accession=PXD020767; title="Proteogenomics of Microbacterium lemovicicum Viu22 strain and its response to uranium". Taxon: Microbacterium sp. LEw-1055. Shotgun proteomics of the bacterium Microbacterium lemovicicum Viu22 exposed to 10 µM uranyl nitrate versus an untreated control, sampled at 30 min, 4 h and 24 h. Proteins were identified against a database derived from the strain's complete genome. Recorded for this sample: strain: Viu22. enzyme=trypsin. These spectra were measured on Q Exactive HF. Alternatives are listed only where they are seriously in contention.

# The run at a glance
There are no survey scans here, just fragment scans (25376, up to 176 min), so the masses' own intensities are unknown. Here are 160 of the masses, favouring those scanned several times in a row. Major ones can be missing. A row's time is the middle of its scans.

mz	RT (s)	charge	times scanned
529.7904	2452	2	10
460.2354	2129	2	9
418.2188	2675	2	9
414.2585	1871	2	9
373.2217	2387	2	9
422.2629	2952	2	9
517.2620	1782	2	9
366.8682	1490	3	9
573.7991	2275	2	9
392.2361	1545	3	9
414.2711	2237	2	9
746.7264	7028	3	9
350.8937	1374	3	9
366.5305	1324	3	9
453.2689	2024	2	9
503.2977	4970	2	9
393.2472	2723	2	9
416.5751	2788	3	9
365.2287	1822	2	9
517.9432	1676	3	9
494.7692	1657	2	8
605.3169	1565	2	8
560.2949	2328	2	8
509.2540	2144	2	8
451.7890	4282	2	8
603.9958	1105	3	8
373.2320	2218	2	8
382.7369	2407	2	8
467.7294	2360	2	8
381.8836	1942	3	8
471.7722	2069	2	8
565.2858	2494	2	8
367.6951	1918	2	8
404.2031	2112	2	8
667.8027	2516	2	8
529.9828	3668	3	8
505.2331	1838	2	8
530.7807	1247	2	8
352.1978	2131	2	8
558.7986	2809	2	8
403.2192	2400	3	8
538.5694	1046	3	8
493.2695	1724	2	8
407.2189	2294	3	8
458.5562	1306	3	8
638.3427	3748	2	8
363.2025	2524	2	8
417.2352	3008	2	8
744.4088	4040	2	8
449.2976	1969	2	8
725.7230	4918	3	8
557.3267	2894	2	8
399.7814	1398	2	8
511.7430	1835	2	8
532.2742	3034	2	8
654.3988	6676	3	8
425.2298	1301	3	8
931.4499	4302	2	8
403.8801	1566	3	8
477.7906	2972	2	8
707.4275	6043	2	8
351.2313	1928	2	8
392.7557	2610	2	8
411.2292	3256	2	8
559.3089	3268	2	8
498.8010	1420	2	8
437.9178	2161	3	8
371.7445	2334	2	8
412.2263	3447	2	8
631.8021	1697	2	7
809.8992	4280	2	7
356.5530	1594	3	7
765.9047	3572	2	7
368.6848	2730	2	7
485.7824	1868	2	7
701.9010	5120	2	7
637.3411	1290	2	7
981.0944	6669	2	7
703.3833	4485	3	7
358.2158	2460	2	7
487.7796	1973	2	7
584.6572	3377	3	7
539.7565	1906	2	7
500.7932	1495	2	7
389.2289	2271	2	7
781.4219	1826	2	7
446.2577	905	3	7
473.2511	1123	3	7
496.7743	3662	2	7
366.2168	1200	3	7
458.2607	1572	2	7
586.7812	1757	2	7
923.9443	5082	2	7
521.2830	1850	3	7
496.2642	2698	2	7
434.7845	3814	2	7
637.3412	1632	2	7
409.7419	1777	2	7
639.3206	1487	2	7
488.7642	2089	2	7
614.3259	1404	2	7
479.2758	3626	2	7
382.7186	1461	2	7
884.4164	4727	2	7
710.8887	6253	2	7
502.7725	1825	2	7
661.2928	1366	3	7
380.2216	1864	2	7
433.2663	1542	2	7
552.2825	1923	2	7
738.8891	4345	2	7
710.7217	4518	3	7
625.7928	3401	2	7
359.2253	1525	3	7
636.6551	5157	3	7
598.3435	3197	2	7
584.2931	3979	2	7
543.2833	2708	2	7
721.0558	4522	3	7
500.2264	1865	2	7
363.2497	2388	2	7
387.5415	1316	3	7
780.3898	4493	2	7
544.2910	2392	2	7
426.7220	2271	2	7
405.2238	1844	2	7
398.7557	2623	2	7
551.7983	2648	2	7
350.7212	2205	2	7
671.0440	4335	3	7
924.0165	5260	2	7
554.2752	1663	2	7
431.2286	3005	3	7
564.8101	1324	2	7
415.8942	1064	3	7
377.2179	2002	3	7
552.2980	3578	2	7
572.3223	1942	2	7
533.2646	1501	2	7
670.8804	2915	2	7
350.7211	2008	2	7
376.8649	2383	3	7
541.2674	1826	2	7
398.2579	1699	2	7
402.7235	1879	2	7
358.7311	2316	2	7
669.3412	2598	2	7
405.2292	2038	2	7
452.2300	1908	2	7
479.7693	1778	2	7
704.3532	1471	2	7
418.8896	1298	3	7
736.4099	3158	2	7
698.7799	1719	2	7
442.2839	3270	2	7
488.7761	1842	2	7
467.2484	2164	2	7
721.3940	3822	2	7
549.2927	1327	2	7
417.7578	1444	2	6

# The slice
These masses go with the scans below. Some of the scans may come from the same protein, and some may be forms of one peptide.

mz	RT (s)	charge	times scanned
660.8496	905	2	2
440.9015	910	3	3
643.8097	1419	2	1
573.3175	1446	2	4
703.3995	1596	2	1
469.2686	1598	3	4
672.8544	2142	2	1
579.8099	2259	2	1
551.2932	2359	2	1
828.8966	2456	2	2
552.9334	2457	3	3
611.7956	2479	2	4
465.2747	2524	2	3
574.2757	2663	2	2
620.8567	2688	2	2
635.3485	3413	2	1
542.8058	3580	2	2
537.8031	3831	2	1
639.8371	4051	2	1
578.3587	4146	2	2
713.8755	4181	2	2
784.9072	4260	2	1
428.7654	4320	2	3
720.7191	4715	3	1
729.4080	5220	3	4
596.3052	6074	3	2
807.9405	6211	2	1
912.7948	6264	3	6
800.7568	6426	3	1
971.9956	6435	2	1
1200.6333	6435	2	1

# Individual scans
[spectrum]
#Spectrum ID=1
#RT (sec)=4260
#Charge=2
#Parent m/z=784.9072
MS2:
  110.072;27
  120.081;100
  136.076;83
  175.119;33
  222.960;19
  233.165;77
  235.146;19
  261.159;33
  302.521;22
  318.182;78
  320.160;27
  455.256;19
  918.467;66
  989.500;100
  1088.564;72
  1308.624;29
Marked peaks: {"immonium F": 120.081, "y10": 989.500, "immonium Y": 136.076, "b3": 318.182, "a2": 233.165, "y11": 1088.564, "y9": 918.467, "b2": 261.159, "y1": 175.119, "internal-GYV": 320.160}
Leading candidate: LFGYVASGVVANESR, probability 0.90

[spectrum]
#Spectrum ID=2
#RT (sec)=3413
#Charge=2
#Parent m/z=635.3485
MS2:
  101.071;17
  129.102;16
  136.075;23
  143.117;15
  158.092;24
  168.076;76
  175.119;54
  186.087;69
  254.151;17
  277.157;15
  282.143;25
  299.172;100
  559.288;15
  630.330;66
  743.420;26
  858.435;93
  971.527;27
Marked peaks: {"b3": 299.172, "y8": 858.435, "b2-H2O": 168.076, "b2": 186.087, "y6": 630.330, "y1": 175.119, "y9": 971.527, "y7": 743.420, "b3-NH3": 282.143, "a2": 158.092, "a1": 101.071, "y5": 559.288}
Leading candidate: QGIIDIAQQGAR, probability 0.99

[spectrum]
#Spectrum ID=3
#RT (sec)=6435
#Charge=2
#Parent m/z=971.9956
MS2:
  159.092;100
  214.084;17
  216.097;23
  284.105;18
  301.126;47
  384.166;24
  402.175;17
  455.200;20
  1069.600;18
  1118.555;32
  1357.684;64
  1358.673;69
Marked peaks: {"immonium W": 159.092, "y13": 1357.684, "b2": 301.126, "y10": 1118.555, "b3-H2O": 384.166, "internal-NT": 216.097, "b4-H2O": 455.200, "b2-NH3": 284.105, "b3": 402.175}
Leading candidate: WNTAIPAAPWAGNFLADK, probability 0.60

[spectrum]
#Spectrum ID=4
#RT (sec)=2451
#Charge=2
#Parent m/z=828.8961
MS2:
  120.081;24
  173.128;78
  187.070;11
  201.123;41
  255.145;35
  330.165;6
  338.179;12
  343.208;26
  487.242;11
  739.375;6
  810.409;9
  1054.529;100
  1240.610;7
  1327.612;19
Marked peaks: {"y9": 1054.529, "a2": 173.128, "b2": 201.123, "immonium F": 120.081, "y12": 1327.612, "y2": 338.179, "internal-GE": 187.070, "y7": 810.409, "y11": 1240.610, "b3": 330.165, "y6": 739.375}
Leading candidate: SLESGEPFASGKEYR, probability 0.99

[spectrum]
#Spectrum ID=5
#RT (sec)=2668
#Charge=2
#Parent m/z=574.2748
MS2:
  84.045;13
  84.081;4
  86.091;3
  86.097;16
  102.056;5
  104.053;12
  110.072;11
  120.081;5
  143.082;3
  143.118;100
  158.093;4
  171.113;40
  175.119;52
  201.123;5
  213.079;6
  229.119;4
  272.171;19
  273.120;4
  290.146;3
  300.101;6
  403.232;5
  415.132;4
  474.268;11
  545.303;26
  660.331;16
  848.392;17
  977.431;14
Marked peaks: {"a2": 143.118, "y1": 175.119, "b2": 171.113, "y5": 545.303, "y8": 848.392, "immonium L/I": 86.097, "y6": 660.331, "y9": 977.431, "immonium E-H2O": 84.045, "immonium M": 104.053, "y4": 474.268, "immonium E": 102.056, "internal-VE-CO": 201.123, "y3": 403.232, "y1-NH3": 158.093, "internal-VE": 229.119, "y2-NH3": 273.120, "y2": 290.146, "internal-AA": 143.082}
Leading candidate: AVEGMDAALDR, probability 0.99

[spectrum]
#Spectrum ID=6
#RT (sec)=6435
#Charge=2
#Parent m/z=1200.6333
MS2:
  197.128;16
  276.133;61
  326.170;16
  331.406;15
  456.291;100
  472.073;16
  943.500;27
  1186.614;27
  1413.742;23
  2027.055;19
Marked peaks: {"y4": 456.291, "b3": 276.133, "y12": 1186.614, "y9": 943.500, "y15": 1413.742, "internal-PVE": 326.170, "internal-VP": 197.128}
Leading candidate: GAFVPVESTVAGVGSVPAGFDPLAR, probability 0.60

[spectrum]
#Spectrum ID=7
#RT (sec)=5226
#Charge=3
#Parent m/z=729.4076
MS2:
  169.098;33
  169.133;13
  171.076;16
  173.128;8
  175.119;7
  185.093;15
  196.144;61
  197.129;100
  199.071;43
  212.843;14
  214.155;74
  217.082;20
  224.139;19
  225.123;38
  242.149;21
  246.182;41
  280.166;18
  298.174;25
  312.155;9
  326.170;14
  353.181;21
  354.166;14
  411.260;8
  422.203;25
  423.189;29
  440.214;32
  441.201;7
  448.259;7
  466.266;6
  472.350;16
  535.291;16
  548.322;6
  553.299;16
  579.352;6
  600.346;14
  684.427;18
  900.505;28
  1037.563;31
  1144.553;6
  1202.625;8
Marked peaks: {"a2": 214.155, "internal-ES-H2O": 199.071, "y2": 246.182, "b2-NH3": 225.123, "internal-PA": 169.098, "b4-H2O": 440.214, "y9": 1037.563, "y8": 900.505, "internal-SIP": 298.174, "b3-H2O": 353.181, "b2": 242.149, "internal-ES": 217.082, "b2-H2O": 224.139, "y6": 684.427, "internal-SIP-H2O": 280.166, "b5-H2O": 553.299, "y4": 472.350, "internal-PS": 185.093, "b3-NH3": 354.166, "internal-PDL": 326.170, "internal-PSLL": 411.260, "b4-NH3": 441.201, "internal-PAPSL": 466.266, "internal-PAPSLL": 579.352, "internal-PSLLH": 548.322}
Leading candidate: QIESIPAPSLLHSEPDLLVK, probability 0.90

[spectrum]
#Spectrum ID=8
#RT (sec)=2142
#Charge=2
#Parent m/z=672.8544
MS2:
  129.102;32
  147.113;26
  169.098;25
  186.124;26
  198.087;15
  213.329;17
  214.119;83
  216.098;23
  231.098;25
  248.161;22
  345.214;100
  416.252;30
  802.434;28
Marked peaks: {"y3": 345.214, "b2": 214.119, "y1-H2O": 129.102, "y4": 416.252, "y8": 802.434, "a2": 186.124, "y1": 147.113, "internal-AP": 169.098, "internal-TE": 231.098, "internal-NT": 216.098, "y2": 248.161, "internal-NT-H2O": 198.087}
Leading candidate: VNTEVTDVAAPTK, probability 0.99

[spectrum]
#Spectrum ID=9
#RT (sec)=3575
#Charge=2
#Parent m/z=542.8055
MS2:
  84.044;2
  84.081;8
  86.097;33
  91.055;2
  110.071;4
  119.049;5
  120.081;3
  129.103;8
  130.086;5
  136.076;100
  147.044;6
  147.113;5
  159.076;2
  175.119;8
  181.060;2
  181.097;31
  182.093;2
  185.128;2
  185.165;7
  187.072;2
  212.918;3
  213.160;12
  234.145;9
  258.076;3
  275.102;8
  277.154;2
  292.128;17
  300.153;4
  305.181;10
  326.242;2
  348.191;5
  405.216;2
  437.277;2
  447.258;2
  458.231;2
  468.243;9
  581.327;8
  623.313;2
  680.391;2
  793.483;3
Marked peaks: {"immonium Y": 136.076, "immonium L/I": 86.097, "b2": 292.128, "internal-LV": 213.160, "y3": 305.181, "y4": 468.243, "y2": 234.145, "immonium K-NH3": 84.081, "y1-H2O": 129.103, "b2-NH3": 275.102, "y5": 581.327, "internal-LV-CO": 185.165, "y1": 147.113, "y1-NH3": 130.086, "internal-IYA": 348.191, "y7": 793.483, "y6": 680.391, "internal-IY": 277.154, "internal-LVI": 326.242, "internal-AS": 159.076, "b3": 405.216, "immonium Q-NH3": 84.044, "internal-VIYA": 447.258}
Leading candidate: YQLVIYASK, probability 0.99

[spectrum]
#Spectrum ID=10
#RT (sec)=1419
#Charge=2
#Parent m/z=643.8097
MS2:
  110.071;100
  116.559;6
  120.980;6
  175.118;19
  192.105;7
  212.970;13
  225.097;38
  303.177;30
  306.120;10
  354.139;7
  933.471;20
Marked peaks: {"immonium H": 110.071, "b2": 225.097, "y3": 303.177, "y9": 933.471, "y1": 175.118, "b3": 354.139}
Leading candidate: HSEPIAAYDAGR, probability 0.90

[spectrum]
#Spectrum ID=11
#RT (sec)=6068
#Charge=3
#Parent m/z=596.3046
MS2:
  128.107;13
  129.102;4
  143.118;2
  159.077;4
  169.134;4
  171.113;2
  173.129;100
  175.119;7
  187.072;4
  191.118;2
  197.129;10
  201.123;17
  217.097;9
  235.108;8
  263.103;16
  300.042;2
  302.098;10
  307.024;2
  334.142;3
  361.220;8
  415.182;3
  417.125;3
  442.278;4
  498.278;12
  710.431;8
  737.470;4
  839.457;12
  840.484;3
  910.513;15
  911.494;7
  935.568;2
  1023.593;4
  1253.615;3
Marked peaks: {"a2": 173.129, "b2": 201.123, "internal-FD": 263.103, "y8": 910.513, "y4": 498.278, "internal-DAD": 302.098, "y3": 361.220, "y6": 710.431, "internal-FD-CO": 235.108, "y1": 175.119, "internal-DA": 187.072, "internal-DA-CO": 159.077, "y9": 1023.593, "internal-ADDL": 415.182, "internal-DADD": 417.125, "internal-FDA": 334.142}
Leading candidate: TVFDADDLAELVHSVR, probability 0.99

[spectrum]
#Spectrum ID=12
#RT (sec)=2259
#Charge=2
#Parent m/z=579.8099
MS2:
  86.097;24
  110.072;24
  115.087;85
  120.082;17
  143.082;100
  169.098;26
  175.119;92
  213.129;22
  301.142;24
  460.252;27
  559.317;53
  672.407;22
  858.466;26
Marked peaks: {"b2": 143.082, "y1": 175.119, "a2": 115.087, "y5": 559.317, "y4": 460.252, "y8": 858.466, "immonium L/I": 86.097, "y6": 672.407}
Leading candidate: AAASGELVAVDR, probability 0.99

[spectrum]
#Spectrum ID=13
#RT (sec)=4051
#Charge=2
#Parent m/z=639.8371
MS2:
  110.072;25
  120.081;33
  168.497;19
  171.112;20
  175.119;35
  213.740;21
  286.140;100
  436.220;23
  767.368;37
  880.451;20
Marked peaks: {"b3": 286.140, "y7": 767.368, "y1": 175.119, "b2": 171.112, "y8": 880.451}
Leading candidate: LGDLLAGTYAER, probability 0.90

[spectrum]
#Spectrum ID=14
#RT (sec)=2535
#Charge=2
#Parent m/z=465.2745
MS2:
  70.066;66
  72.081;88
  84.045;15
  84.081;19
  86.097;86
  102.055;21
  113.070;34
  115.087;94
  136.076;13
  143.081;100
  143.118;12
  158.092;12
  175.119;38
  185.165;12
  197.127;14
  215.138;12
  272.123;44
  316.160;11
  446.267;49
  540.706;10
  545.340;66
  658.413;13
Marked peaks: {"b2": 143.081, "a2": 115.087, "immonium V": 72.081, "immonium L/I": 86.097, "y5": 545.340, "y4": 446.267, "b3": 272.123, "y1": 175.119, "immonium E": 102.055, "immonium E-H2O": 84.045, "internal-LT-H2O": 197.127, "y6": 658.413, "internal-LT": 215.138, "y1-NH3": 158.092, "y3-NH3": 316.160}
Leading candidate: AAELVLTGR, probability 0.99

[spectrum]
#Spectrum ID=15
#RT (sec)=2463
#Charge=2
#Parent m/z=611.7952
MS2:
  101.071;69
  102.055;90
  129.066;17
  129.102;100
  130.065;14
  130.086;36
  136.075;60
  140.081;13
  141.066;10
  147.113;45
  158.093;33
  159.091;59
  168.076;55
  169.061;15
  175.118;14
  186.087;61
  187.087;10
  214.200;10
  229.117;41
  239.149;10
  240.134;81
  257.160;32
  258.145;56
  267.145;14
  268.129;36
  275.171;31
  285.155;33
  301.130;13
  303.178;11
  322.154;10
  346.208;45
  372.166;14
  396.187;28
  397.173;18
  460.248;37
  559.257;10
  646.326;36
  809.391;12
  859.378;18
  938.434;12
Marked peaks: {"y1-H2O": 129.102, "immonium E": 102.055, "a1": 101.071, "b2": 186.087, "immonium Y": 136.075, "immonium W": 159.091, "y2-NH3": 258.145, "b2-H2O": 168.076, "y1": 147.113, "y3": 346.208, "internal-VE": 229.117, "y4": 460.248, "b3-NH3": 268.129, "y5": 646.326, "y1-NH3": 130.086, "b3": 285.155, "a2": 158.093, "a3": 257.160, "y2": 275.171, "b4-H2O": 396.187, "b4-NH3": 397.173, "b7-H2O": 859.378, "b2-NH3": 169.061, "internal-WNA": 372.166, "b3-H2O": 267.145, "internal-WN": 301.130, "y7": 938.434, "y6": 809.391}
Leading candidate: QGVEYWNAQK, probability 0.99

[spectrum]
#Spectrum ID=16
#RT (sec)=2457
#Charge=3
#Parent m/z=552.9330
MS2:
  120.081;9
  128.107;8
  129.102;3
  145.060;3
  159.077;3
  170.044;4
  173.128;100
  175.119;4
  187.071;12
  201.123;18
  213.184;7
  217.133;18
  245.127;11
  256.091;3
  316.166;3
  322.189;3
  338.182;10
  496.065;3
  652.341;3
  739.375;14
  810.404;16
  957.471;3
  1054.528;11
The same neutral mass as scan 4, at another charge and at about the same time. Shared peaks include that scan's b2, y2, y6, y7 and y9.
Marked peaks: {"a2": 173.128, "internal-PF-CO": 217.133, "b2": 201.123, "y7": 810.404, "y6": 739.375, "internal-GE": 187.071, "internal-PF": 245.127, "y9": 1054.528, "y2": 338.182, "immonium F": 120.081, "y1": 175.119, "internal-SG": 145.060, "y5": 652.341, "y8": 957.471, "internal-PFA": 316.166, "internal-AS": 159.077}
Leading candidate: SLESGEPFASGKEYR, probability 0.99

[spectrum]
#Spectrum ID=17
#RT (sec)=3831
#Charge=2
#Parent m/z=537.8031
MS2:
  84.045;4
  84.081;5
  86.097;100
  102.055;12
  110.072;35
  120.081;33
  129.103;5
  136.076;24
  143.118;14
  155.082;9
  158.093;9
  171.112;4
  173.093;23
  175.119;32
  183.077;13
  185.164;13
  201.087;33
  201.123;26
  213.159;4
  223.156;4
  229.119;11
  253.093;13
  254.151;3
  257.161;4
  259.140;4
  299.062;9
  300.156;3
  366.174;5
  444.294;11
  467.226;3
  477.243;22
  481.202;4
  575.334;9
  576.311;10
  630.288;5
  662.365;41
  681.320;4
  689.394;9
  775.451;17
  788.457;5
Marked peaks: {"immonium L/I": 86.097, "y6": 662.365, "b2": 201.087, "y1": 175.119, "internal-IS": 201.123, "a2": 173.093, "y7": 775.451, "internal-AV-CO": 143.118, "internal-VI-CO": 185.164, "b2-H2O": 183.077, "a1": 102.055, "y4": 444.294, "y1-NH3": 158.093, "y5": 575.334, "y2-NH3": 257.161, "immonium E-H2O": 84.045, "internal-VI": 213.159, "internal-AV": 171.112, "b3": 300.156}
Leading candidate: EAVISMGIVR, probability 0.99

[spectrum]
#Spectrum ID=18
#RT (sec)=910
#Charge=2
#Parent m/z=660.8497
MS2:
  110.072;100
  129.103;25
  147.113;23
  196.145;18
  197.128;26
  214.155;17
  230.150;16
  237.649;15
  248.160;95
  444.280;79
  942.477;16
Marked peaks: {"immonium H": 110.072, "y2": 248.160, "y4": 444.280, "internal-PV": 197.128, "y1-H2O": 129.103, "y1": 147.113, "a2": 214.155, "y2-H2O": 230.150, "y10": 942.477}
Leading candidate: QIHSGAAPDPVTK, probability 0.90

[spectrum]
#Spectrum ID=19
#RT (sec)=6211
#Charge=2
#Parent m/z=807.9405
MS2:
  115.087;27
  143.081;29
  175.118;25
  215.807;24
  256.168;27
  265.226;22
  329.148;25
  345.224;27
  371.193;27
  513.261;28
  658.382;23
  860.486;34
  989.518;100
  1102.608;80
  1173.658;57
Marked peaks: {"y9": 989.518, "y10": 1102.608, "y11": 1173.658, "y8": 860.486, "b2": 143.081, "b6": 513.261, "y3": 345.224, "b3": 256.168, "b4": 371.193, "a2": 115.087, "y1": 175.118, "y6": 658.382}
Leading candidate: AALDAALETTLAEGLR, probability 0.99

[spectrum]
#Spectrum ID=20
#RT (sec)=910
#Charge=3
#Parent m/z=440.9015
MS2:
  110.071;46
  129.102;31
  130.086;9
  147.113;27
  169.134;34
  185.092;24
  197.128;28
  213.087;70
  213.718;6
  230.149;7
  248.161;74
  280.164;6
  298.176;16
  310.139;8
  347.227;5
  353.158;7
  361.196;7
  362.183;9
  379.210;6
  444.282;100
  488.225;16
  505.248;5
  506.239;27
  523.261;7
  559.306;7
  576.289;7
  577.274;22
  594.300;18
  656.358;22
Same neutral mass as scan 18, at another charge and at about the same time. Recurring here: scan 18's y1, y2 and y4.
Marked peaks: {"y4": 444.282, "y2": 248.161, "internal-PD": 213.087, "immonium H": 110.071, "internal-PV-CO": 169.134, "y1-H2O": 129.102, "internal-PV": 197.128, "y1": 147.113, "b5-NH3": 506.239, "internal-PD-CO": 185.092, "b6-NH3": 577.274, "y6": 656.358, "b6": 594.300, "internal-PVT": 298.176, "y1-NH3": 130.086, "b3-NH3": 362.183, "internal-PDP": 310.139, "b6-H2O": 576.289, "internal-HSGA": 353.158, "y2-H2O": 230.149, "y5": 559.306, "b3-H2O": 361.196, "b5": 523.261, "b3": 379.210, "internal-PVT-H2O": 280.164, "y3": 347.227, "b5-H2O": 505.248}
Leading candidate: QIHSGAAPDPVTK, probability 0.99

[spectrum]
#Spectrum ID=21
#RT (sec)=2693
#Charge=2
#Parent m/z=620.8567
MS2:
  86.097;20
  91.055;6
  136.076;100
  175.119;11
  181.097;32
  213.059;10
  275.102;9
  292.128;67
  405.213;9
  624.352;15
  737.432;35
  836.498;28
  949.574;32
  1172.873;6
Against scan 9, this peptide measures about 156.10 Da heavier. Recurring here: scan 9's b2 and b3. Shifted by that mass: that scan's y4 to 624.352 (y5 here), y5 to 737.432 (y6 here), y6 to 836.498 (y7 here), y7 to 949.574 (y8 here).
Marked peaks: {"immonium Y": 136.076, "b2": 292.128, "y6": 737.432, "y8": 949.574, "y7": 836.498, "immonium L/I": 86.097, "y5": 624.352, "y1": 175.119, "b3": 405.213, "b2-NH3": 275.102}
Leading candidate: YQLVIYASKR, probability 0.99

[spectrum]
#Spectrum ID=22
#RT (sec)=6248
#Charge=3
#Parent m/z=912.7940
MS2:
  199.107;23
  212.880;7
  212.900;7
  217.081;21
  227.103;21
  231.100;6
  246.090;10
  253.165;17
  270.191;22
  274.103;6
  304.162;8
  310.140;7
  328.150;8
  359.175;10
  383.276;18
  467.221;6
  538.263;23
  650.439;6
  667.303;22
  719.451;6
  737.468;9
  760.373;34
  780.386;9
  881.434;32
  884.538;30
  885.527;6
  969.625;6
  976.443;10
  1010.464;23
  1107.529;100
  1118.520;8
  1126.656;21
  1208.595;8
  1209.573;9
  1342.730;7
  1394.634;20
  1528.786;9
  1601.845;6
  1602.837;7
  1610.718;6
Marked peaks: {"y9": 1107.529, "y7": 881.434, "b8": 884.538, "y8": 1010.464, "internal-TP": 199.107, "y4": 538.263, "y5": 667.303, "b2": 270.191, "b10": 1126.656, "internal-PE": 227.103, "internal-ES": 217.081, "y12": 1394.634, "b3": 383.276, "b2-NH3": 253.165, "b14": 1528.786, "y6": 780.386, "b7": 737.468, "y10": 1208.595, "internal-ETP": 328.150, "y2": 304.162, "b12": 1342.730, "internal-ETP-H2O": 310.140, "b6": 650.439, "internal-SEG": 274.103, "y3": 467.221, "y14": 1610.718, "b7-H2O": 719.451}
Leading candidate: IRIPGLSFLESEGETPETIEAYER, probability 0.99

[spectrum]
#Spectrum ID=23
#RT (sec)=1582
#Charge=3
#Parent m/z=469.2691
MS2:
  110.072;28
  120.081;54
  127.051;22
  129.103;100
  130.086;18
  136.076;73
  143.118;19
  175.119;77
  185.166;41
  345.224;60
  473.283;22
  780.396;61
Marked peaks: {"y1": 175.119, "immonium Y": 136.076, "y7": 780.396, "y3": 345.224, "y4": 473.283}
Leading candidate: RKVEIGSYQGIR, probability 0.90

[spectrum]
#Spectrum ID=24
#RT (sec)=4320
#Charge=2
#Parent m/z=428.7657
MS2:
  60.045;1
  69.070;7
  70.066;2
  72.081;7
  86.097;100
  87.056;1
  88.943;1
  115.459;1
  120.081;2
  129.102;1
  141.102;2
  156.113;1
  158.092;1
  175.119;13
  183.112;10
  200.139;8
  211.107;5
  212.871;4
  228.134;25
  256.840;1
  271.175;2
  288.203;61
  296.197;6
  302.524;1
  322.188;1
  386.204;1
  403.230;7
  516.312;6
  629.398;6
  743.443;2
Marked peaks: {"immonium L/I": 86.097, "y2": 288.203, "b2": 228.134, "y1": 175.119, "a2": 200.139, "y3": 403.230, "y4": 516.312, "y5": 629.398, "b2-NH3": 211.107, "y2-NH3": 271.175, "y6": 743.443, "y1-NH3": 158.092, "immonium N": 87.056, "y3-NH3": 386.204}
Leading candidate: INILDIR, probability 0.99

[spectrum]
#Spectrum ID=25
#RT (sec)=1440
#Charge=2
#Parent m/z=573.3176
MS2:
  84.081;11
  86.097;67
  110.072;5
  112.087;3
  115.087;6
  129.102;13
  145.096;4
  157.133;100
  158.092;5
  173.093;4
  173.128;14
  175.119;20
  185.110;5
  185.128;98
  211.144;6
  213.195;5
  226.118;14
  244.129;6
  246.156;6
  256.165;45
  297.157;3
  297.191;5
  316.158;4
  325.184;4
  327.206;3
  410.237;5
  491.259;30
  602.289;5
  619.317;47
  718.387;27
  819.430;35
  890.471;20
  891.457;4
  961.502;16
Marked peaks: {"a2": 157.133, "b2": 185.128, "immonium L/I": 86.097, "y6": 619.317, "b3": 256.165, "y8": 819.430, "y5": 491.259, "y7": 718.387, "y9": 890.471, "y1": 175.119, "y10": 961.502, "internal-AAT-H2O": 226.118, "internal-AAT": 244.129, "y2": 246.156, "y6-NH3": 602.289, "b5-H2O": 410.237, "y1-NH3": 158.092, "internal-AT-CO": 145.096, "internal-AT": 173.093, "y3-NH3": 316.158, "b4": 327.206, "immonium R-NH3": 112.087}
Leading candidate: ALAATVQGTSAR, probability 0.99

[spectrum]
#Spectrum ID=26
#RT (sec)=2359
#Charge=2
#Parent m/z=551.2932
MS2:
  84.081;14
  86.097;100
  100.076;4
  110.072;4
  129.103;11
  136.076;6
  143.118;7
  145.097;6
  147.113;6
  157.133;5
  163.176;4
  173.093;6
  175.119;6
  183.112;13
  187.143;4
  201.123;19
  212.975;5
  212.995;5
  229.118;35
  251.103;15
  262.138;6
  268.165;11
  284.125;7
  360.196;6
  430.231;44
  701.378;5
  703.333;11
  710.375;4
Marked peaks: {"immonium L/I": 86.097, "y4": 430.231, "b2": 229.118, "a2": 201.123, "immonium K-NH3": 84.081, "y1-H2O": 129.103, "internal-PAD": 284.125, "y2": 262.138, "y1": 147.113, "internal-AT": 173.093, "internal-AT-CO": 145.097, "y7": 701.378}
Leading candidate: LDATGLTPADK, probability 0.99

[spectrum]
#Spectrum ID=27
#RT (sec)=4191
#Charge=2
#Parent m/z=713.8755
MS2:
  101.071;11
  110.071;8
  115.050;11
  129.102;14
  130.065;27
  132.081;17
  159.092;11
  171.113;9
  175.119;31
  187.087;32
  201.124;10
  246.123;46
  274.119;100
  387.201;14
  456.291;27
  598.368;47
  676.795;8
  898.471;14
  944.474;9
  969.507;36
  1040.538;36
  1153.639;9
Marked peaks: {"b2": 274.119, "y6": 598.368, "a2": 246.123, "y10": 969.507, "y11": 1040.538, "y1": 175.119, "y4": 456.291, "y9": 898.471, "b3": 387.201, "immonium W": 159.092, "y12": 1153.639}
Leading candidate: SWLAANADAAPALR, probability 0.99

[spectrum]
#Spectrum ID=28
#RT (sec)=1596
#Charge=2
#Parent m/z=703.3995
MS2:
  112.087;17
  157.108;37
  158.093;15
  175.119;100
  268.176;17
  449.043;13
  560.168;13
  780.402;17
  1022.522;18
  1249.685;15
Marked peaks: {"y1": 175.119, "y1-H2O": 157.108, "y9": 1022.522, "b2-NH3": 268.176, "immonium R-NH3": 112.087, "y7": 780.402, "y1-NH3": 158.093, "y11": 1249.685}
Leading candidate: RKVEIGSYQGIR, probability 0.90

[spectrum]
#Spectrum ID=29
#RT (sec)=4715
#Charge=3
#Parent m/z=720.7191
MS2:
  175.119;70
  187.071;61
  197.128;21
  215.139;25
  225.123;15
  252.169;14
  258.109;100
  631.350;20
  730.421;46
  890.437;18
Marked peaks: {"b3": 258.109, "y1": 175.119, "internal-GE": 187.071, "y8": 730.421, "y7": 631.350}
Leading candidate: AGELGLGGLYVREDVGGTGLAR, probability 0.60

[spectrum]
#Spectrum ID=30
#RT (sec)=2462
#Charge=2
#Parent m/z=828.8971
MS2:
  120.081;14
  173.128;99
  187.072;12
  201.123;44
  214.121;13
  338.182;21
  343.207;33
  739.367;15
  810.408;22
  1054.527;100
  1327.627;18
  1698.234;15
The same precursor as scan 4 and at about the same time. The peaks in common include scan 4's b2, y2, y6, y7, y9 and y12.
Marked peaks: {"y9": 1054.527, "a2": 173.128, "b2": 201.123, "y7": 810.408, "y2": 338.182, "y12": 1327.627, "y6": 739.367, "immonium F": 120.081, "internal-GE": 187.072}
Leading candidate: SLESGEPFASGKEYR, probability 0.90

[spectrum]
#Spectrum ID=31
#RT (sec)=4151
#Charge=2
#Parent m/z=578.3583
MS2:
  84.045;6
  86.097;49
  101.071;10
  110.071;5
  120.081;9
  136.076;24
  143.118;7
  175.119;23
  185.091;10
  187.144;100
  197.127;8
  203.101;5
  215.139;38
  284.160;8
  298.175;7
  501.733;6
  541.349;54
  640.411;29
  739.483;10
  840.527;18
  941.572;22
Marked peaks: {"a2": 187.144, "y5": 541.349, "immonium L/I": 86.097, "b2": 215.139, "y6": 640.411, "y1": 175.119, "y9": 941.572, "y8": 840.527, "internal-TT-H2O": 185.091, "y7": 739.483, "b2-H2O": 197.127, "b3-H2O": 298.175, "internal-TT": 203.101}
Leading candidate: TLTTVVPVIGR, probability 0.99

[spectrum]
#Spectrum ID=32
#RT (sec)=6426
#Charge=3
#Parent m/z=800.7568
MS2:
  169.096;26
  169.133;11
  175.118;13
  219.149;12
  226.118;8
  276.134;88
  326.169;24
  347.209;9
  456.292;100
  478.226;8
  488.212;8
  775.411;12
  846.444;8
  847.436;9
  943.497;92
Marked peaks: {"y4": 456.292, "y9": 943.497, "b3": 276.134, "internal-PA": 169.096, "internal-PVE": 326.169, "y1": 175.118, "y7": 775.411, "internal-PAGFD": 488.212, "internal-PAG": 226.118, "y8": 846.444}
Leading candidate: GAFVPVESTVAGVGSVPAGFDPLAR, probability 0.90

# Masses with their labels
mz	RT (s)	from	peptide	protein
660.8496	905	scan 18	QIHSGAAPDPVTK	Bifunctional o-acetylhomoserine/o-acetylserine sulfhydrylase (A0AAJ5SJU6)
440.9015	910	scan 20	QIHSGAAPDPVTK	Bifunctional o-acetylhomoserine/o-acetylserine sulfhydrylase (A0AAJ5SJU6)
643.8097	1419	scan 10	HSEPIAAYDAGR	-
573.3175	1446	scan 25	ALAATVQGTSAR	MoxR-like ATPase (A0A4Y4B8H6)
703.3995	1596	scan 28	RKVEIGSYQGIR	-
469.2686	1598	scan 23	RKVEIGSYQGIR	-
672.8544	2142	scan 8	VNTEVTDVAAPTK	-
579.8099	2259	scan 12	AAASGELVAVDR	-
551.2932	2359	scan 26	LDATGLTPADK	Helicase (A0A147F7Y0)
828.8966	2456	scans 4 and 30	SLESGEPFASGKEYR	-
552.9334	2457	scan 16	SLESGEPFASGKEYR	-
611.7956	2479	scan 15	QGVEYWNAQK	-
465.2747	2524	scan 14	AAELVLTGR	Probable enoyl-CoA hydratase echA8 (A0A147EWR1)
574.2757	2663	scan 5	AVEGMDAALDR	-
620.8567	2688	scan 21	YQLVIYASKR	rpoZ
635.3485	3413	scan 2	QGIIDIAQQGAR	-
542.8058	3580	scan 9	YQLVIYASK	rpoZ
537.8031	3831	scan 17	EAVISMGIVR	Helicase (A0A147F7Y0)
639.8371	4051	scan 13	LGDLLAGTYAER	-
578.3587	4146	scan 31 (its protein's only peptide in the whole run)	TLTTVVPVIGR	murE (rests on one peptide)
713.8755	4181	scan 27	SWLAANADAAPALR	-
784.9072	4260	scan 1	LFGYVASGVVANESR	-
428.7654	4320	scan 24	INILDIR	Bifunctional o-acetylhomoserine/o-acetylserine sulfhydrylase (A0AAJ5SJU6)
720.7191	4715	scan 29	AGELGLGGLYVREDVGGTGLAR (uncertain)	-
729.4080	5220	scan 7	QIESIPAPSLLHSEPDLLVK	-
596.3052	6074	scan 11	TVFDADDLAELVHSVR	-
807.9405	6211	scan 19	AALDAALETTLAEGLR	Probable enoyl-CoA hydratase echA8 (A0A147EWR1)
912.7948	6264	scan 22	IRIPGLSFLESEGETPETIEAYER	-
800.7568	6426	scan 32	GAFVPVESTVAGVGSVPAGFDPLAR	-
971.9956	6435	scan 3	WNTAIPAAPWAGNFLADK (uncertain)	-
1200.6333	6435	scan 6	GAFVPVESTVAGVGSVPAGFDPLAR (uncertain)	-

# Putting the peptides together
- Scans 9 and 21: 2 peptides of DNA-directed RNA polymerase subunit omega (rpoZ, A0A2K2XNL5, Microbacterium testaceum). These scans cover residues 24-33 of its 84 residues.
- Scans 14 and 19: 2 peptides of Probable enoyl-CoA hydratase echA8 (NS220_10990, A0A147EWR1, Microbacterium testaceum). These scans cover residues 160-168 and 214-229 of its 262 residues.
- Scans 17 and 26: 2 peptides of Helicase (RSA3_08570, A0A147F7Y0, Microbacterium testaceum). These scans cover residues 417-427 and 435-444 of its 719 residues.
- Scans 18, 20 and 24: 2 peptides of Bifunctional o-acetylhomoserine/o-acetylserine sulfhydrylase (PWF71_10400, A0AAJ5SJU6, Microbacterium maritypicum). These scans cover residues 13-25 and 164-170 of its 440 residues.